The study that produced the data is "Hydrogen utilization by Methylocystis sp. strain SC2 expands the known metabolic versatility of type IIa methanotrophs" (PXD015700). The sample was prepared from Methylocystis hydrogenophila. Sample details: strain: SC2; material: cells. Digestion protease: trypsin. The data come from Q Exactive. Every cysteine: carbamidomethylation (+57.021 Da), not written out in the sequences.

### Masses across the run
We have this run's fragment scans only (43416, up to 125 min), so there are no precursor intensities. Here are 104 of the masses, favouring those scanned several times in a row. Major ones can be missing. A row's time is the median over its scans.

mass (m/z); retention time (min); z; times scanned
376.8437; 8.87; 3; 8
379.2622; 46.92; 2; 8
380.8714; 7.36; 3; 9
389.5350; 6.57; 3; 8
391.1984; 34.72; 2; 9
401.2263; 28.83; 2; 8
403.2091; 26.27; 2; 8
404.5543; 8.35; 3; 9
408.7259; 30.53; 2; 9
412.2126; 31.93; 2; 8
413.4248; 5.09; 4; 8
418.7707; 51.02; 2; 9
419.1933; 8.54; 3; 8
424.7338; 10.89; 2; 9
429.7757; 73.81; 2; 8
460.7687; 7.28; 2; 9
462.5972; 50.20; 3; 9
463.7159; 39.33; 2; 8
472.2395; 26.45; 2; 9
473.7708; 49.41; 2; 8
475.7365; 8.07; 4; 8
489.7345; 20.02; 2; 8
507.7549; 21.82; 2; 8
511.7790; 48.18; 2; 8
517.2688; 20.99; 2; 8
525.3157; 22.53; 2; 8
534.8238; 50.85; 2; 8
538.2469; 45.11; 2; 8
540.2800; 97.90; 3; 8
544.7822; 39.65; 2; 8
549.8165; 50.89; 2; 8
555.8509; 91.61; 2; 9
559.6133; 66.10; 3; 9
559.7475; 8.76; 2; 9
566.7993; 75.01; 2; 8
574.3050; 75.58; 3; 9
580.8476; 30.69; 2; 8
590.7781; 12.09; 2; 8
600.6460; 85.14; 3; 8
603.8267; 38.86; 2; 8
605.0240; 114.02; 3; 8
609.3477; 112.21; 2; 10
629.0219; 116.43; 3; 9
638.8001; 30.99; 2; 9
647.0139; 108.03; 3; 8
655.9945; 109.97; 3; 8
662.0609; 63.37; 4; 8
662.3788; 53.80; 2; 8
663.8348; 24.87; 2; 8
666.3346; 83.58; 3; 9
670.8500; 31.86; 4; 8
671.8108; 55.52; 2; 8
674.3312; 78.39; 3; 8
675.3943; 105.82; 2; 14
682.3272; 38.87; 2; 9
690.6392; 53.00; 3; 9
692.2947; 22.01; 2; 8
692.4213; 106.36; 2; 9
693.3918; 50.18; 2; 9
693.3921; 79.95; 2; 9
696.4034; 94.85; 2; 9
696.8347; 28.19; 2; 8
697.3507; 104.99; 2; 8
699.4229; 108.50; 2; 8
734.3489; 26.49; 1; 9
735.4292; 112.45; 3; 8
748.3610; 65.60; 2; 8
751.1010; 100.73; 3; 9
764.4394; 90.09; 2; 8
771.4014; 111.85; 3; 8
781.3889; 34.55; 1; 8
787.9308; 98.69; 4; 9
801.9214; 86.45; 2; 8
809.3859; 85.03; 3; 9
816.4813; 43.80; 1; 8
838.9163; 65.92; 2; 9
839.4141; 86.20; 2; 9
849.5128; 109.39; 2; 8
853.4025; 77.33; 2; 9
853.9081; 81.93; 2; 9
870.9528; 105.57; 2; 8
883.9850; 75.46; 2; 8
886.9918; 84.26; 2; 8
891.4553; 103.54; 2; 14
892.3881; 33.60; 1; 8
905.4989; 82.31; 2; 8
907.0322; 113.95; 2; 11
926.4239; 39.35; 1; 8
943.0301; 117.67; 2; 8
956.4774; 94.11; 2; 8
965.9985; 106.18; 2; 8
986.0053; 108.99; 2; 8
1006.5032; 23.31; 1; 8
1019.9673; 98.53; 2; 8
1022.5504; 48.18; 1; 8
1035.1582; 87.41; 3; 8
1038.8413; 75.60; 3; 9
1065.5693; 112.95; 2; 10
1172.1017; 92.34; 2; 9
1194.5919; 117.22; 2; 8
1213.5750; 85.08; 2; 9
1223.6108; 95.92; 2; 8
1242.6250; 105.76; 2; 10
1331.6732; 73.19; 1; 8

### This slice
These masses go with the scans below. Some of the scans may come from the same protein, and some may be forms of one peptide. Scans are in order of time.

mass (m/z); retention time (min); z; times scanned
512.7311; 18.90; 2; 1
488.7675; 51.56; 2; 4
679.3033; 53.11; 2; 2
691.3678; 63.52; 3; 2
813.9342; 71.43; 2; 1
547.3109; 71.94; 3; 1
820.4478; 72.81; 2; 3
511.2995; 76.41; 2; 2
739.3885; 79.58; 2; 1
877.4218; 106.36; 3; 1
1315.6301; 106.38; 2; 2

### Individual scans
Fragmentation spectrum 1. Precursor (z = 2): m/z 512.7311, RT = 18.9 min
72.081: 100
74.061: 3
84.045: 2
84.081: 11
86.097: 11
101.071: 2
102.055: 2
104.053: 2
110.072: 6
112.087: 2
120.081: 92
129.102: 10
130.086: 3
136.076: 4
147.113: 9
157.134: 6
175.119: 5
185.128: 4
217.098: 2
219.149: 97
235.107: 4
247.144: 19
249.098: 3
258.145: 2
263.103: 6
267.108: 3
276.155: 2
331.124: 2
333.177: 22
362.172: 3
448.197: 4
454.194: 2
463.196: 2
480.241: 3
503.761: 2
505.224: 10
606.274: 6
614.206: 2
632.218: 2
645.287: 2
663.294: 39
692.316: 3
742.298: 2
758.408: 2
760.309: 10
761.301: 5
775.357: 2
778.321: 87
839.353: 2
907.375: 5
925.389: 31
Suggested sequence: VFDGTGDGEK
How sure: 0.99
Alternative assignments: none found
Fragment assignments:
  72.081 Imm-V
  74.061 Imm-T
  84.045 Imm-E-H2O
  84.081 Imm-K-NH3
  102.055 Imm-E
  120.081 Imm-F
  129.102 y1-H2O
  130.086 y1-NH3
  147.113 y1
  219.149 a2
  235.107 int(FD-CO)
  247.144 b2
  258.145 y2-H2O
  263.103 int(FD)
  276.155 y2
  331.124 int(DGTG)
  333.177 y3
  362.172 b3
  454.194 y9-H2O++
  463.196 y9++
  505.224 y5
  606.274 y6
  645.287 y7-H2O
  663.294 y7
  760.309 y8-H2O
  761.301 y8-NH3
  778.321 y8
  907.375 y9-H2O
  925.389 y9

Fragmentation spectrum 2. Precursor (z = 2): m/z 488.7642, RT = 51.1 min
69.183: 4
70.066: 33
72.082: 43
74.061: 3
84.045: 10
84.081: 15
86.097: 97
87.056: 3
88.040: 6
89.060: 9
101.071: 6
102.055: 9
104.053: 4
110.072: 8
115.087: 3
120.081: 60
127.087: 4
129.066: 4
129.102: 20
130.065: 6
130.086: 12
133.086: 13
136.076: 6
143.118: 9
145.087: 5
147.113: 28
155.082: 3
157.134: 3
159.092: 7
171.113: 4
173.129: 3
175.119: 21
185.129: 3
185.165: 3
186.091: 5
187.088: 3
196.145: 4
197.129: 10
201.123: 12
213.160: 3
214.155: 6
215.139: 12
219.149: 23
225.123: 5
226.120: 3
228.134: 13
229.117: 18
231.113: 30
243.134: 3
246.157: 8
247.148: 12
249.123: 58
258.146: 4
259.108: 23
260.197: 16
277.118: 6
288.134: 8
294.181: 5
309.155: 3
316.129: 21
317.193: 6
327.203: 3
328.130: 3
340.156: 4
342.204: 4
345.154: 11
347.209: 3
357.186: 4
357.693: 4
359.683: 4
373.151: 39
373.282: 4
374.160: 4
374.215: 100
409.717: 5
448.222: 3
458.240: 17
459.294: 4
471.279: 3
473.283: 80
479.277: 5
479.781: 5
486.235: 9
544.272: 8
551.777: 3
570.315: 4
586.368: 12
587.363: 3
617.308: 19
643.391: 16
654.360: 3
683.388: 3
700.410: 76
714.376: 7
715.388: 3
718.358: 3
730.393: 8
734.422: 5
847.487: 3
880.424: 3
Suggested sequence: EFGGLVGAAR
How sure: 0.99
Alternative assignments: none found
Fragment assignments:
  72.082 Imm-V
  84.045 Imm-E-H2O
  86.097 Imm-L/I
  101.071 int(GA-CO)
  102.055 a1
  120.081 Imm-F
  129.066 int(GA)
  143.118 int(GL-CO)
  171.113 int(GL)
  175.119 y1
  185.165 int(LV-CO)
  213.160 int(LV)
  228.134 int(GGL)
  246.157 y2
  249.123 a2
  259.108 b2-H2O
  277.118 b2
  316.129 b3-H2O
  317.193 y3
  327.203 int(GGLV)
  357.186 y4-NH3
  373.151 b4-H2O
  374.215 y4
  473.283 y5
  486.235 b5-H2O
  586.368 y6
  643.391 y7
  683.388 y8-NH3
  700.410 y8
  847.487 y9

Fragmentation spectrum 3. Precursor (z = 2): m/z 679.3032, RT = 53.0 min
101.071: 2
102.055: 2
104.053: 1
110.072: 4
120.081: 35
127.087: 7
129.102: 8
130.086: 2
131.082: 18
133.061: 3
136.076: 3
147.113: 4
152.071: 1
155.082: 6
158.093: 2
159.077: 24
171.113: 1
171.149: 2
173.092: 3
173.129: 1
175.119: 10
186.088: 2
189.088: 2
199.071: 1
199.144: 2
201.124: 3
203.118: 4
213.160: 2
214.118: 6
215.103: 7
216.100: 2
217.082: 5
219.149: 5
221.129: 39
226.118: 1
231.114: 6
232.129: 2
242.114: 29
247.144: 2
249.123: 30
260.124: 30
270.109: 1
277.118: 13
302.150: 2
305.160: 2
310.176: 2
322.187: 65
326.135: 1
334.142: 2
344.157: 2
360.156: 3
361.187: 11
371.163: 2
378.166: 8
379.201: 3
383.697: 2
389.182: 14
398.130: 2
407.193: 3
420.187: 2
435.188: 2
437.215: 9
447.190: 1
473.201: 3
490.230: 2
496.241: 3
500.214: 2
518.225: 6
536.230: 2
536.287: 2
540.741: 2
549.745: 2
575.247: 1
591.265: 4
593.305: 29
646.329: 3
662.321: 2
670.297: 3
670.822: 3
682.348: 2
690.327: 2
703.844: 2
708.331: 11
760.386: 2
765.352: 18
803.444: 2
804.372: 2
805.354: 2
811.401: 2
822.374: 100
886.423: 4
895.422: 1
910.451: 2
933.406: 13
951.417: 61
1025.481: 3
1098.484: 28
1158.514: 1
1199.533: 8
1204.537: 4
Suggested sequence: SATFEGGDGAE[Methyl]FR
How sure: 0.85
Alternative assignments: none found
Fragment assignments:
  102.055 Imm-E
  120.081 Imm-F
  131.082 a2
  155.082 int(AT-H2O)
  158.093 y1-NH3
  159.077 b2
  173.092 int(AT)
  175.119 y1
  215.103 int(AE[Methyl])
  221.129 int(TF-CO)
  231.114 int(TF-H2O)
  232.129 a3
  242.114 b3-H2O
  249.123 int(TF)
  260.124 b3
  277.118 int(FE)
  305.160 y2-NH3
  322.187 y2
  334.142 int(FEG)
  360.156 int(TFE-H2O)
  378.166 int(TFE)
  379.201 a4
  389.182 b4-H2O
  407.193 b4
  435.188 int(TFEG)
  518.225 b5-H2O
  536.230 b5
  536.287 y4
  540.741 y10-H2O++
  549.745 y10++
  575.247 b6-H2O
  591.265 y11-H2O++
  593.305 y5
  670.297 precursor-H2O++
  690.327 y6-H2O
  708.331 y6
  765.352 y7
  805.354 y8-NH3
  822.374 y8
  933.406 y9-H2O
  951.417 y9
  1098.484 y10
  1199.533 y11

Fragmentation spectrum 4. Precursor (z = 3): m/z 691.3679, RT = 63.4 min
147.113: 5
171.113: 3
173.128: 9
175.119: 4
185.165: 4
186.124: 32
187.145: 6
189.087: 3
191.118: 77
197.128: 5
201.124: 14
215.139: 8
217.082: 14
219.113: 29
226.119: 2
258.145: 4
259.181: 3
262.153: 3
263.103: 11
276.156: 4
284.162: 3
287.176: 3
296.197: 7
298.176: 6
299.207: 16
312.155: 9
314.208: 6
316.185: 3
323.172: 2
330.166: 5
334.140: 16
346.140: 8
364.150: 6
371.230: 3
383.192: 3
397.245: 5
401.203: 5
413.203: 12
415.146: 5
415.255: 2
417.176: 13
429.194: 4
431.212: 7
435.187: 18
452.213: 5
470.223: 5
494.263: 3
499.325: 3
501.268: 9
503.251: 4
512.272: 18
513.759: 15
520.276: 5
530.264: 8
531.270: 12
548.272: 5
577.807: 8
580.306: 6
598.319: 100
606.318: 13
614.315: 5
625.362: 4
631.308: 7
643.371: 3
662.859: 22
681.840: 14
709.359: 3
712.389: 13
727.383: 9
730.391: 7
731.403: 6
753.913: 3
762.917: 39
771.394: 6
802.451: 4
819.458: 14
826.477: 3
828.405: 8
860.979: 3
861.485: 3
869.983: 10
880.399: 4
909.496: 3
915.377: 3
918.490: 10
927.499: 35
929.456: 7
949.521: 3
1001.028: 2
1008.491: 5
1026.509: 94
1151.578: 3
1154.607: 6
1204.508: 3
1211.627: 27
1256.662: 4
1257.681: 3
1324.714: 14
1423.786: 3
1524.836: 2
Suggested sequence: AFDTLTVIGKPTTEPPQEK
How sure: 0.99
Alternative assignments: none found
Fragment assignments:
  147.113 y1
  171.113 int(IG)
  173.128 int(TV-CO)
  186.124 int(GK)
  187.145 int(TL-CO)
  189.087 int(DT-CO)
  191.118 a2
  197.128 int(TL-H2O)
  201.124 int(TV)
  215.139 int(TL)
  217.082 int(DT)
  219.113 b2
  226.119 int(PQ)
  258.145 y2-H2O
  263.103 int(FD)
  276.156 y2
  296.197 int(LTV-H2O)
  298.176 int(TLT-H2O)
  299.207 int(IGK)
  312.155 int(DTL-H2O)
  314.208 int(LTV)
  316.185 int(TLT)
  323.172 int(PPQ)
  330.166 int(DTL)
  334.140 b3
  346.140 int(FDT-H2O)
  364.150 int(FDT)
  371.230 int(TVIG)
  415.255 int(TLTV)
  417.176 b4-H2O
  431.212 int(DTLT)
  435.187 b4
  452.213 int(EPPQ)
  501.268 y4
  513.759 y9++
  520.276 a5
  530.264 b5-H2O
  548.272 b5
  577.807 y10++
  580.306 y5-H2O
  598.319 y5
  606.318 y11++
  631.308 b6-H2O
  662.859 y12++
  712.389 y13++
  753.913 y14-H2O++
  762.917 y14++
  819.458 y15++
  828.405 y7
  860.979 y16-H2O++
  861.485 y16-H2O++ iso1
  869.983 y16++
  918.490 b9
  927.499 y17++
  929.456 y8
  1001.028 y18++
  1008.491 y9-H2O
  1026.509 y9
  1154.607 y10
  1211.627 y11
  1324.714 y12
  1423.786 y13
  1524.836 y14

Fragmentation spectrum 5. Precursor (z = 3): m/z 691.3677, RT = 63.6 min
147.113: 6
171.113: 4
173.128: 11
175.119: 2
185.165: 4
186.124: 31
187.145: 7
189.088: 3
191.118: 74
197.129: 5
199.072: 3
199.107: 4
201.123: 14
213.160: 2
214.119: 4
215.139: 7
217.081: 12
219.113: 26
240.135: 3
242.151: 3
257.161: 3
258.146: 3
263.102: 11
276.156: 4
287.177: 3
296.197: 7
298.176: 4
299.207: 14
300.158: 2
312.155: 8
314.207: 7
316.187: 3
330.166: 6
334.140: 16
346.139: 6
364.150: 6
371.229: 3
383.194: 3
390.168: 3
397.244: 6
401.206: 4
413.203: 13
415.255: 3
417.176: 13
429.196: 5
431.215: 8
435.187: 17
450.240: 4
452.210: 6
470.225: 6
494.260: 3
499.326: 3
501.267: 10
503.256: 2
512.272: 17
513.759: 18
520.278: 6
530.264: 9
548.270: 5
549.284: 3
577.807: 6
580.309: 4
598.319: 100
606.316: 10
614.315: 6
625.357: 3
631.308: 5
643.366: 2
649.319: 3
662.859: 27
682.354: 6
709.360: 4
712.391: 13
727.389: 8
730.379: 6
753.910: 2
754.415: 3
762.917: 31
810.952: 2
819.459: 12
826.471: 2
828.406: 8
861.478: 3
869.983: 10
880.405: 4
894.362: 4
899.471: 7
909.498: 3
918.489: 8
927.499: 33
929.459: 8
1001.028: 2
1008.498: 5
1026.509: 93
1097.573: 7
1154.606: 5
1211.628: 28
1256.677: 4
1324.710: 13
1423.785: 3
Same precursor as scan 4 and at about the same time. The peaks in common include that scan's y12++, y13, y13++, y14++, y15++, y16++, y17++ and y18++.
Suggested sequence: AFDTLTVIGKPTTEPPQEK
How sure: 0.99
Alternative assignments: none found
Fragment assignments:
  147.113 y1
  171.113 int(IG)
  173.128 int(TV-CO)
  185.165 int(VI-CO)
  186.124 int(GK)
  187.145 int(TL-CO)
  189.088 int(DT-CO)
  191.118 a2
  197.129 int(TL-H2O)
  199.072 int(DT-H2O)
  199.107 int(PT)
  201.123 int(TV)
  213.160 int(VI)
  215.139 int(TL)
  217.081 int(DT)
  219.113 b2
  258.146 y2-H2O
  263.102 int(FD)
  276.156 y2
  296.197 int(LTV-H2O)
  298.176 int(TLT-H2O)
  299.207 int(IGK)
  312.155 int(DTL-H2O)
  314.207 int(LTV)
  316.187 int(TLT)
  330.166 int(DTL)
  334.140 b3
  346.139 int(FDT-H2O)
  364.150 int(FDT)
  371.229 int(TVIG)
  415.255 int(TLTV)
  417.176 b4-H2O
  429.196 int(PTTE)
  431.215 int(DTLT)
  435.187 b4
  501.267 y4
  513.759 y9++
  520.278 a5
  530.264 b5-H2O
  548.270 b5
  577.807 y10++
  580.309 y5-H2O
  598.319 y5
  606.316 y11++
  631.308 b6-H2O
  649.319 b6
  662.859 y12++
  712.391 y13++
  730.379 b7-H2O
  753.910 y14-H2O++
  754.415 y14-H2O++ iso1
  762.917 y14++
  810.952 y15-NH3++
  819.459 y15++
  828.406 y7
  861.478 b8
  869.983 y16++
  918.489 b9
  927.499 y17++
  929.459 y8
  1001.028 y18++
  1008.498 y9-H2O
  1026.509 y9
  1154.606 y10
  1211.628 y11
  1324.710 y12
  1423.785 y13

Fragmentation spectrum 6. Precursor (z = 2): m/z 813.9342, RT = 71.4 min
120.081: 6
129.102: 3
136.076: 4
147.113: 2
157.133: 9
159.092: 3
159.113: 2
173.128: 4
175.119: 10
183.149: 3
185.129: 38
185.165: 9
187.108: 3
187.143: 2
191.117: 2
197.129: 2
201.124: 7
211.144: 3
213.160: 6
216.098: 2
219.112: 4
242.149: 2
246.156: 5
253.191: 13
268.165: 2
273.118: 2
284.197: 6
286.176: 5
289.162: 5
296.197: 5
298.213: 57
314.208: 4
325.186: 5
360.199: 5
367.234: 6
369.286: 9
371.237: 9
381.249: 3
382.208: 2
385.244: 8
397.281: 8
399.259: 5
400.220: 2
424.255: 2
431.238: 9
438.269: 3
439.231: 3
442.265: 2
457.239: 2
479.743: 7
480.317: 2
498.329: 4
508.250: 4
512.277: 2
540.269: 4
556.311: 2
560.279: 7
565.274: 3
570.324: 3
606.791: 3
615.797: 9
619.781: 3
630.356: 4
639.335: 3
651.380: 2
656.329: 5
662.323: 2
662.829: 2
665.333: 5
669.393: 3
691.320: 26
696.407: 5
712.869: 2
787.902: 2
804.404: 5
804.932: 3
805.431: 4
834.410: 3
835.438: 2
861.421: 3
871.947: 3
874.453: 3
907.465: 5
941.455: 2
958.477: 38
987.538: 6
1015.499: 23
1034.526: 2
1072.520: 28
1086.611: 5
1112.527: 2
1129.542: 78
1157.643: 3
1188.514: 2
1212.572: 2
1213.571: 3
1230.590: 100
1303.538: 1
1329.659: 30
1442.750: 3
Suggested sequence: LAIVTGGGPGIMEAANR
How sure: 0.99
Alternative assignments: none found
Fragment assignments:
  157.133 a2
  173.128 int(VT-CO)
  175.119 y1
  185.129 b2
  185.165 int(IV-CO)
  201.124 int(VT)
  213.160 int(IV)
  216.098 int(TGG)
  268.165 int(PGI)
  273.118 int(TGGG)
  284.197 int(AIV)
  289.162 y2
  296.197 int(IVT-H2O)
  298.213 b3
  314.208 int(IVT)
  325.186 int(GPGI)
  360.199 y3
  369.286 a4
  385.244 int(AIVT)
  397.281 b4
  431.238 y4
  479.743 y9++
  480.317 b5-H2O
  498.329 b5
  508.250 y10++
  560.279 y5
  565.274 y12++
  606.791 y13-H2O++
  615.797 y13++
  651.380 b8-H2O
  656.329 y14-H2O++
  665.333 y14++
  669.393 b8
  691.320 y6
  712.869 y15-H2O++
  804.404 y7
  804.932 precursor-H2O++
  805.431 precursor-H2O++ iso1
  861.421 y8
  941.455 y9-NH3
  958.477 y9
  1015.499 y10
  1072.520 y11
  1129.542 y12
  1212.572 y13-H2O
  1213.571 y13-NH3
  1230.590 y13
  1329.659 y14
  1442.750 y15

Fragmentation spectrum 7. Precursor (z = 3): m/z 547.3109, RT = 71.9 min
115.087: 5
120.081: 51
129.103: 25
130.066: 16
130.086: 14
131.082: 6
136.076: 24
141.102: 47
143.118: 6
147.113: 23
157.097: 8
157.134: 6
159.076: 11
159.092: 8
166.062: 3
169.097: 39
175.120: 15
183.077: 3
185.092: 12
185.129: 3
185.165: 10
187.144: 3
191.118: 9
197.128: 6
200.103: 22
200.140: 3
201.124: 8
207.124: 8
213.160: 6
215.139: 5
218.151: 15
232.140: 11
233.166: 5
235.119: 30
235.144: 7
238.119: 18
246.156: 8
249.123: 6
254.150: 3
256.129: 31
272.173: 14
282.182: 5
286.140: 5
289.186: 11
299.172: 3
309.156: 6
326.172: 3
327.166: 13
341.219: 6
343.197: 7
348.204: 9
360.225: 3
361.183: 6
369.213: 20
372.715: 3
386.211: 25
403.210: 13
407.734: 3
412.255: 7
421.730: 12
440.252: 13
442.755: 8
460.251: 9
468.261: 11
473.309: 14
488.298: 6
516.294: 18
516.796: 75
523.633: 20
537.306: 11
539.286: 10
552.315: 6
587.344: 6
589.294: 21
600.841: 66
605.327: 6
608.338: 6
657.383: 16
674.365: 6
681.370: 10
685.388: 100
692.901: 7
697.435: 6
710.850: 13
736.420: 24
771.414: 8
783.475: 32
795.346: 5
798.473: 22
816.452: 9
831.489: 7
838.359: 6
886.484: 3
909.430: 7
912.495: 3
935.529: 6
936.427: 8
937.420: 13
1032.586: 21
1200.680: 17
Suggested sequence: APSALPAPHIPDLAAAK
How sure: 0.99
Alternative assignments: none found
Fragment assignments:
  129.103 y1-H2O
  130.086 y1-NH3
  131.082 int(SA-CO)
  141.102 a2
  147.113 y1
  157.097 int(PS-CO)
  157.134 int(AL-CO)
  159.076 int(SA)
  169.097 b2
  185.092 int(PS)
  185.129 int(AL)
  200.140 y2-H2O
  201.124 y2-NH3
  207.124 int(PH-CO)
  218.151 y2
  235.119 int(PH)
  238.119 b3-H2O
  256.129 b3
  282.182 int(ALP)
  289.186 y3
  299.172 a4
  309.156 b4-H2O
  326.172 int(IPD)
  327.166 b4
  343.197 y7++
  348.204 int(PHI)
  360.225 y4
  369.213 int(PSAL)
  403.210 int(PAPH)
  412.255 a5
  421.730 b9++
  440.252 b5
  473.309 y5
  516.294 int(PAPHI)
  516.796 y10++
  523.633 y16+++
  537.306 b6
  539.286 int(PDLAAA)
  552.315 y11++
  600.841 y12++
  608.338 b7
  657.383 y13++
  685.388 y7
  692.901 y14++
  736.420 y15++
  798.473 y8
  935.529 y9
  1032.586 y10
  1200.680 y12

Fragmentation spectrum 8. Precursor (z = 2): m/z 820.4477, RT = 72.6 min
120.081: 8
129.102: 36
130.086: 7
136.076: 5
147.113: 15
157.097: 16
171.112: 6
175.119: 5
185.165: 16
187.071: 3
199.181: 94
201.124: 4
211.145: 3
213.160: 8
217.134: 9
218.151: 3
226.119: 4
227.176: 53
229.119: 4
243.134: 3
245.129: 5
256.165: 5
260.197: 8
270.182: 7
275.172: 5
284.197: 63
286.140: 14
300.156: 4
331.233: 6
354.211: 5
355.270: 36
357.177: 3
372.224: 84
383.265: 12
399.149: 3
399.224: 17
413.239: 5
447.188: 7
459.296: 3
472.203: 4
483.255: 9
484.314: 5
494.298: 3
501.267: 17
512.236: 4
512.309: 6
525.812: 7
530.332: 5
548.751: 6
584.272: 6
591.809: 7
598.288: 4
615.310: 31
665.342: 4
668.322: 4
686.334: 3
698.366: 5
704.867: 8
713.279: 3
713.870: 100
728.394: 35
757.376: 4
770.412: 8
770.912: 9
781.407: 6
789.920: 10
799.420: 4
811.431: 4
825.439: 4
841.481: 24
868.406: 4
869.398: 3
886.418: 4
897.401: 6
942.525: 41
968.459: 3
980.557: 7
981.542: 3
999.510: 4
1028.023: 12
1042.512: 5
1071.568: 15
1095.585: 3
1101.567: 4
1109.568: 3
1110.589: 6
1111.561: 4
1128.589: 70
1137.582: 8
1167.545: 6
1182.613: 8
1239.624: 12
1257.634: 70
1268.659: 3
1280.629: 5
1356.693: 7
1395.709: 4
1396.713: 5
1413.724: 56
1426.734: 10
Suggested sequence: LIGVEGETLLNEPGAK
How sure: 0.99
Alternative assignments: none found
Fragment assignments:
  129.102 y1-H2O
  130.086 y1-NH3
  147.113 y1
  157.097 int(GV)
  171.112 int(IG)
  187.071 int(EG)
  199.181 a2
  201.124 y2-NH3
  218.151 y2
  226.119 int(PGA)
  227.176 b2
  229.119 int(VE)
  270.182 int(IGV)
  275.172 y3
  284.197 b3
  286.140 int(GVE)
  354.211 y4-H2O
  355.270 a4
  357.177 int(LNE)
  372.224 y4
  383.265 b4
  399.224 int(IGVE)
  483.255 y5-H2O
  484.314 a5
  494.298 b5-H2O
  501.267 y5
  512.309 b5
  598.288 y6-NH3
  615.310 y6
  698.366 b7
  728.394 y7
  781.407 b8-H2O
  799.420 b8
  841.481 y8
  942.525 y9
  1071.568 y10
  1110.589 y11-H2O
  1111.561 y11-NH3
  1128.589 y11
  1239.624 y12-H2O
  1257.634 y12
  1356.693 y13
  1395.709 y14-H2O
  1396.713 y14-H2O iso1
  1413.724 y14

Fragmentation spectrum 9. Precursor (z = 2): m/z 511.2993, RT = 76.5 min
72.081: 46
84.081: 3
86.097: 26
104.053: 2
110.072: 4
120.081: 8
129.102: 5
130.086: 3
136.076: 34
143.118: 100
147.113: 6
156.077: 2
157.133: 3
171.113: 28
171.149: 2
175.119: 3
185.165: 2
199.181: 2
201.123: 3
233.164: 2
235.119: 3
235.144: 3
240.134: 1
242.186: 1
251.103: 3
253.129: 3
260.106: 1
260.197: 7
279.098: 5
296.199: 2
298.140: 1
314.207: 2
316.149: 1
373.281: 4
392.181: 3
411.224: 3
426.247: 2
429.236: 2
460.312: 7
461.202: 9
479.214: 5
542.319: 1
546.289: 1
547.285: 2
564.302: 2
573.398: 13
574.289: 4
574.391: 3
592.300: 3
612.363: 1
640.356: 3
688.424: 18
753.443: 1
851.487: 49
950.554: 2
Suggested sequence: AVYDLSLLK
How sure: 0.99
Alternative assignments: none found
Fragment assignments:
  72.081 Imm-V
  84.081 Imm-K-NH3
  86.097 Imm-L/I
  129.102 y1-H2O
  130.086 y1-NH3
  136.076 Imm-Y
  143.118 a2
  147.113 y1
  171.113 b2
  201.123 int(LS)
  242.186 y2-H2O
  251.103 int(YD-CO)
  260.197 y2
  279.098 int(YD)
  296.199 int(LSL-H2O)
  298.140 int(DLS-H2O)
  314.207 int(LSL)
  316.149 int(DLS)
  373.281 y3
  392.181 int(YDL)
  426.247 y7++
  429.236 int(DLSL)
  460.312 y4
  479.214 int(YDLS)
  573.398 y5
  688.424 y6
  851.487 y7
  950.554 y8

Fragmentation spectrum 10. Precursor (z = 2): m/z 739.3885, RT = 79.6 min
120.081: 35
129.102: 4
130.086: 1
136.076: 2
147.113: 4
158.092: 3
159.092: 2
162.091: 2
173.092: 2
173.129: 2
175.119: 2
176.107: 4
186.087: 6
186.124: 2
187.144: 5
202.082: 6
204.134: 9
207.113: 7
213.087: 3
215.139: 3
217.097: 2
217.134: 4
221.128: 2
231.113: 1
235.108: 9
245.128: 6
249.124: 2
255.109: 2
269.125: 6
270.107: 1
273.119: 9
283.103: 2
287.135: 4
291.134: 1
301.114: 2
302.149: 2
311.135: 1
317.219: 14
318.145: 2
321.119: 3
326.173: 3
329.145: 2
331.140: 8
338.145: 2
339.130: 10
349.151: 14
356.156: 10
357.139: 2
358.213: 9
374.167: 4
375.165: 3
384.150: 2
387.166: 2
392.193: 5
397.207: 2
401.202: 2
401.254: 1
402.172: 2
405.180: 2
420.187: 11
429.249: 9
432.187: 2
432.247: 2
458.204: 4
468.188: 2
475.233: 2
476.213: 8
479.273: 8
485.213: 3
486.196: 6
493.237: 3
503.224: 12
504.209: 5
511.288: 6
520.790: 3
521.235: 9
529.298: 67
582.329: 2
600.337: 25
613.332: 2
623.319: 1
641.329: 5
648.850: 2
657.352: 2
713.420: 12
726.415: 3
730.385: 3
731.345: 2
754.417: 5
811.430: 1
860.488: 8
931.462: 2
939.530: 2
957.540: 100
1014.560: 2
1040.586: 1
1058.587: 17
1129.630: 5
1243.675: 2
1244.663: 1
Suggested sequence: FSNATPFLAPDLGK
How sure: 0.99
Alternative assignments: none found
Fragment assignments:
  120.081 Imm-F
  129.102 y1-H2O
  130.086 y1-NH3
  147.113 y1
  158.092 int(NA-CO)
  173.092 int(AT)
  186.087 int(NA)
  186.124 y2-H2O
  202.082 int(SN)
  204.134 y2
  207.113 a2
  213.087 int(PD)
  217.097 b2-H2O
  217.134 int(PF-CO)
  235.108 b2
  245.128 int(PF)
  255.109 int(SNA-H2O)
  269.125 int(NAT-H2O)
  273.119 int(SNA)
  287.135 int(NAT)
  317.219 y3
  326.173 int(PDL)
  331.140 b3-H2O
  349.151 b3
  358.213 int(PFL)
  374.167 int(SNAT)
  392.193 a4
  397.207 int(LAPD)
  420.187 b4
  429.249 int(PFLA)
  432.247 y4
  479.273 y9++
  493.237 a5
  503.224 b5-H2O
  504.209 b5-NH3
  511.288 y5-H2O
  520.790 y10-H2O++
  521.235 b5
  529.298 y5
  582.329 y6-H2O
  600.337 y6
  613.332 y12-H2O++
  641.329 int(PFLAPD)
  713.420 y7
  730.385 precursor-H2O++
  860.488 y8
  931.462 b9-H2O
  939.530 y9-H2O
  957.540 y9
  1040.586 y10-H2O
  1058.587 y10
  1129.630 y11
  1243.675 y12

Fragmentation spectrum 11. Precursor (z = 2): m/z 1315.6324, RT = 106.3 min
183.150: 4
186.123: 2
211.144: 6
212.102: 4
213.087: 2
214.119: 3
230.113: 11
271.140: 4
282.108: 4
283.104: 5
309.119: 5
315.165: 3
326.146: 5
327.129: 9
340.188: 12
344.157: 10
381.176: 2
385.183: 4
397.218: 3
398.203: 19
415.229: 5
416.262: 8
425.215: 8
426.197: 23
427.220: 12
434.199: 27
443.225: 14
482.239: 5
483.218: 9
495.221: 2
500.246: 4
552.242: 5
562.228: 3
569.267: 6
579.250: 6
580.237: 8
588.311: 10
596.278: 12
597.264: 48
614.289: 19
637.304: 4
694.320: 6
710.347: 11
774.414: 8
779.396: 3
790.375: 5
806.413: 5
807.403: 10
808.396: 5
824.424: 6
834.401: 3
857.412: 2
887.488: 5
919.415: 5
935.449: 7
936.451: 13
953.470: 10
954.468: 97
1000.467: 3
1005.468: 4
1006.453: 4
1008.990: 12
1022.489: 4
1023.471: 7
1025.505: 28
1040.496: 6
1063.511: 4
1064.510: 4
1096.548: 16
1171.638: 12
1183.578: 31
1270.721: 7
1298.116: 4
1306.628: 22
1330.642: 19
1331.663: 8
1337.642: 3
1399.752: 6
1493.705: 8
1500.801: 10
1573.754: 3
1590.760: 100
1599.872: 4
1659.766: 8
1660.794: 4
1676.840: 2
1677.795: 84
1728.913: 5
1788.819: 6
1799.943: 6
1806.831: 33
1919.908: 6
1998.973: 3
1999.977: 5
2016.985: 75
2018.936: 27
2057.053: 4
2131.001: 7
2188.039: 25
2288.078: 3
Suggested sequence: QTNVGNPLESPYFSAAPFLYGSDR
How sure: 0.99
Alternative assignments: none found
Fragment assignments:
  183.150 int(PL-CO)
  186.123 int(NV-CO)
  211.144 int(PL)
  212.102 b2-H2O
  213.087 b2-NH3
  214.119 int(NV)
  230.113 b2
  271.140 int(NVG)
  315.165 int(TNV)
  326.146 b3-H2O
  327.129 b3-NH3
  340.188 int(PLE)
  344.157 b3
  385.183 int(NVGN)
  415.229 a4
  425.215 b4-H2O
  426.197 b4-NH3
  427.220 int(PLES)
  434.199 y4
  443.225 b4
  482.239 b5-H2O
  483.218 b5-NH3
  495.221 int(SPYF)
  500.246 b5
  579.250 y5-H2O
  580.237 y5-NH3
  596.278 b6-H2O
  597.264 y5
  614.289 b6
  694.320 b7-NH3
  710.347 y6
  806.413 b8-H2O
  807.403 b8-NH3
  824.424 b8
  857.412 y7
  935.449 b9-H2O
  936.451 b9-NH3
  953.470 b9
  954.468 y8
  1000.467 y18-NH3++
  1008.990 y18++
  1022.489 b10-H2O
  1023.471 b10-NH3
  1025.505 y9
  1040.496 b10
  1096.548 y10
  1183.578 y11
  1306.628 precursor-H2O++
  1330.642 y12
  1493.705 y13
  1590.760 y14
  1659.766 b16-NH3
  1677.795 y15
  1788.819 y16-H2O
  1806.831 y16
  1919.908 y17
  1998.973 y18-H2O
  1999.977 y18-H2O iso1
  2016.985 y18
  2131.001 y19
  2188.039 y20

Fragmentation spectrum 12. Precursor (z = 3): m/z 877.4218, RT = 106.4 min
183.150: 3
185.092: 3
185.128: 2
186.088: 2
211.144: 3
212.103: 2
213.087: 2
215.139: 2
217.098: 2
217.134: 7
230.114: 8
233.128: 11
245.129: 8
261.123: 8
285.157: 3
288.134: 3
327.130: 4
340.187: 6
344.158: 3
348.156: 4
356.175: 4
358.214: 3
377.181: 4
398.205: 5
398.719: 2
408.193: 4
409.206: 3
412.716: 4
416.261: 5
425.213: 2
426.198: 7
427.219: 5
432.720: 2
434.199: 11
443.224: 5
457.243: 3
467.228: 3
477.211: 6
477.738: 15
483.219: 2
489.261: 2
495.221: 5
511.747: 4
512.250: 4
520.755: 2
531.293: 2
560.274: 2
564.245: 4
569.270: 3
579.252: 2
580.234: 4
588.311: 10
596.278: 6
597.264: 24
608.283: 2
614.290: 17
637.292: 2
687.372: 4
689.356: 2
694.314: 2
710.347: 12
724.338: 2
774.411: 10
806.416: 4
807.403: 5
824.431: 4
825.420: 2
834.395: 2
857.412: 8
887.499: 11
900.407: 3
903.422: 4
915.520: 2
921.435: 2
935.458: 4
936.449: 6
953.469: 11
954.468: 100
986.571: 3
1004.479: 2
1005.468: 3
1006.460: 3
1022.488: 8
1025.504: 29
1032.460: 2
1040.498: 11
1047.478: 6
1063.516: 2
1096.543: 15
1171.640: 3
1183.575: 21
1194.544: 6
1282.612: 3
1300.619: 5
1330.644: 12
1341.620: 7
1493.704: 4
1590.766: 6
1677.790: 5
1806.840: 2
The same neutral mass as scan 11, in a different charge state and at about the same time. The peaks in common include that scan's y9, y10, y11, y12, y13, y14, y15 and y16.
Suggested sequence: QTNVGNPLESPYFSAAPFLYGSDR
How sure: 0.99
Alternative assignments: none found
Fragment assignments:
  183.150 int(PL-CO)
  185.092 int(SP)
  211.144 int(PL)
  212.103 b2-H2O
  213.087 b2-NH3
  217.134 int(PF-CO)
  230.114 b2
  233.128 int(PY-CO)
  245.129 int(PF)
  261.123 int(PY)
  327.130 b3-NH3
  340.187 int(PLE)
  344.158 b3
  348.156 int(SPY)
  358.214 int(PFL)
  377.181 y3
  408.193 int(PYF)
  425.213 b4-H2O
  426.198 b4-NH3
  427.219 int(PLES)
  434.199 y4
  443.224 b4
  477.738 y8++
  483.219 b5-NH3
  495.221 int(SPYF)
  579.252 y5-H2O
  580.234 y5-NH3
  596.278 b6-H2O
  597.264 y5
  614.290 b6
  694.314 b7-NH3
  710.347 y6
  806.416 b8-H2O
  807.403 b8-NH3
  824.431 b8
  857.412 y7
  935.458 b9-H2O
  936.449 b9-NH3
  953.469 b9
  954.468 y8
  1022.488 b10-H2O
  1025.504 y9
  1040.498 b10
  1096.543 y10
  1183.575 y11
  1282.612 b12-H2O
  1300.619 b12
  1330.644 y12
  1493.704 y13
  1590.766 y14
  1677.790 y15
  1806.840 y16
Probable co-eluting peptide: AITQFFFDNDVYFK, 2+, precursor 877.92. Ions: b2 185.128, y3 457.243, y7 900.407, y8 1047.478, y9 1194.544, y10 1341.620

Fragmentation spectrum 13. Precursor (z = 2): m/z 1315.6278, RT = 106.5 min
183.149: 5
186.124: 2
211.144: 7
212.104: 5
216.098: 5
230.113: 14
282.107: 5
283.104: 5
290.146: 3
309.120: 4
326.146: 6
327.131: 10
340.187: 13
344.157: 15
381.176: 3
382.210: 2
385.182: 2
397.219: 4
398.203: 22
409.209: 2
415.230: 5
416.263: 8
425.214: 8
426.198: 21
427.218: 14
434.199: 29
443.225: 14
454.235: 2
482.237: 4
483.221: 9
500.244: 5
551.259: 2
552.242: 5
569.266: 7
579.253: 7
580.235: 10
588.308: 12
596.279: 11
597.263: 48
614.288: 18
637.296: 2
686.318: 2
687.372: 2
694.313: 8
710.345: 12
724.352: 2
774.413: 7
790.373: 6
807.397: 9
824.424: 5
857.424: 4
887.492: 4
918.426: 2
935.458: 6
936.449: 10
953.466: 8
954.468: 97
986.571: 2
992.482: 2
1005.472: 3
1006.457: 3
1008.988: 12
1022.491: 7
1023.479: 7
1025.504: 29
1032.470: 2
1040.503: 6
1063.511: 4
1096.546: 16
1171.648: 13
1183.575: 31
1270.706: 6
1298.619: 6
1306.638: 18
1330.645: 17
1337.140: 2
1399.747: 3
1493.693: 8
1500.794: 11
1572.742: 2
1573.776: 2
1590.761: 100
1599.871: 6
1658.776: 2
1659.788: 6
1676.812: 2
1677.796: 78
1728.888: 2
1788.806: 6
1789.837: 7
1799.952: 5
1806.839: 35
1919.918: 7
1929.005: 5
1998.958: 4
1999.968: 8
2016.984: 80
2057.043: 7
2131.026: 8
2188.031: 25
The same neutral mass as scan 12, in a different charge state and at about the same time. The peaks in common include that scan's y9, y10, y11, y12, y13, y14, y15 and y16.
Suggested sequence: QTNVGNPLESPYFSAAPFLYGSDR
How sure: 0.99
Alternative assignments: none found
Fragment assignments:
  183.149 int(PL-CO)
  211.144 int(PL)
  212.104 b2-H2O
  216.098 int(TN)
  230.113 b2
  290.146 y2
  326.146 b3-H2O
  327.131 b3-NH3
  340.187 int(PLE)
  344.157 b3
  382.210 int(GNPL)
  385.182 int(NVGN)
  415.230 a4
  425.214 b4-H2O
  426.198 b4-NH3
  427.218 int(PLES)
  434.199 y4
  443.225 b4
  482.237 b5-H2O
  483.221 b5-NH3
  500.244 b5
  579.253 y5-H2O
  580.235 y5-NH3
  596.279 b6-H2O
  597.263 y5
  614.288 b6
  637.296 int(PYFSAA)
  694.313 b7-NH3
  710.345 y6
  807.397 b8-NH3
  824.424 b8
  857.424 y7
  935.458 b9-H2O
  936.449 b9-NH3
  953.466 b9
  954.468 y8
  1008.988 y18++
  1022.491 b10-H2O
  1023.479 b10-NH3
  1025.504 y9
  1040.503 b10
  1096.546 y10
  1183.575 y11
  1306.638 precursor-H2O++
  1330.645 y12
  1493.693 y13
  1572.742 y14-H2O
  1590.761 y14
  1658.776 b16-H2O
  1659.788 b16-NH3
  1676.812 b16
  1677.796 y15
  1788.806 y16-H2O
  1806.839 y16
  1919.918 y17
  1998.958 y18-H2O
  1999.968 y18-NH3
  2016.984 y18
  2131.026 y19
  2188.031 y20

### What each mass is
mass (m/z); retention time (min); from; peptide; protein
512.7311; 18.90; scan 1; VFDGTGDGEK; DUF1849 family protein (A0A3G8M5W7)
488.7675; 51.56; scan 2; EFGGLVGAAR; AMP nucleosidase (A0A3G8M7M0)
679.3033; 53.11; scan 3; SATFEGGDGAE[Methyl]FR; DUF1849 family protein (A0A3G8M5W7)
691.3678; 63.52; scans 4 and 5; AFDTLTVIGKPTTEPPQEK; DUF1849 family protein (A0A3G8M5W7)
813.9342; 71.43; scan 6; LAIVTGGGPGIMEAANR; AMP nucleosidase (A0A3G8M7M0)
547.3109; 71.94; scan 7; APSALPAPHIPDLAAAK; AMP nucleosidase (A0A3G8M7M0)
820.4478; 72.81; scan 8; LIGVEGETLLNEPGAK; Catalase (A0A3G8M6V1)
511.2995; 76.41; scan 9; AVYDLSLLK; DUF1849 family protein (A0A3G8M5W7)
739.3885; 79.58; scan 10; FSNATPFLAPDLGK; Catalase (A0A3G8M6V1)
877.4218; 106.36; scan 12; QTNVGNPLESPYFSAAPFLYGSDR; Catalase (A0A3G8M6V1)
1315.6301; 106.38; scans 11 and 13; QTNVGNPLESPYFSAAPFLYGSDR; Catalase (A0A3G8M6V1)

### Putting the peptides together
- Scans 1, 3, 4, 5 and 9: 4 peptides of DUF1849 family protein (EHO51_11970, A0A3G8M5W7, Methylocystis rosea). These scans cover residues 33-41, 91-103 and 173-201 of its 273 residues.
- Scans 2, 6 and 7: 3 peptides of AMP nucleosidase (EHO51_15200, A0A3G8M7M0, Methylocystis rosea). These scans cover residues 18-34, 141-150 and 158-174 of its 312 residues.
- Scans 8, 10, 11, 12 and 13: 3 peptides of Catalase (EHO51_12480, A0A3G8M6V1, Methylocystis rosea). These scans cover residues 184-197, 209-224 and 282-305 of its 447 residues.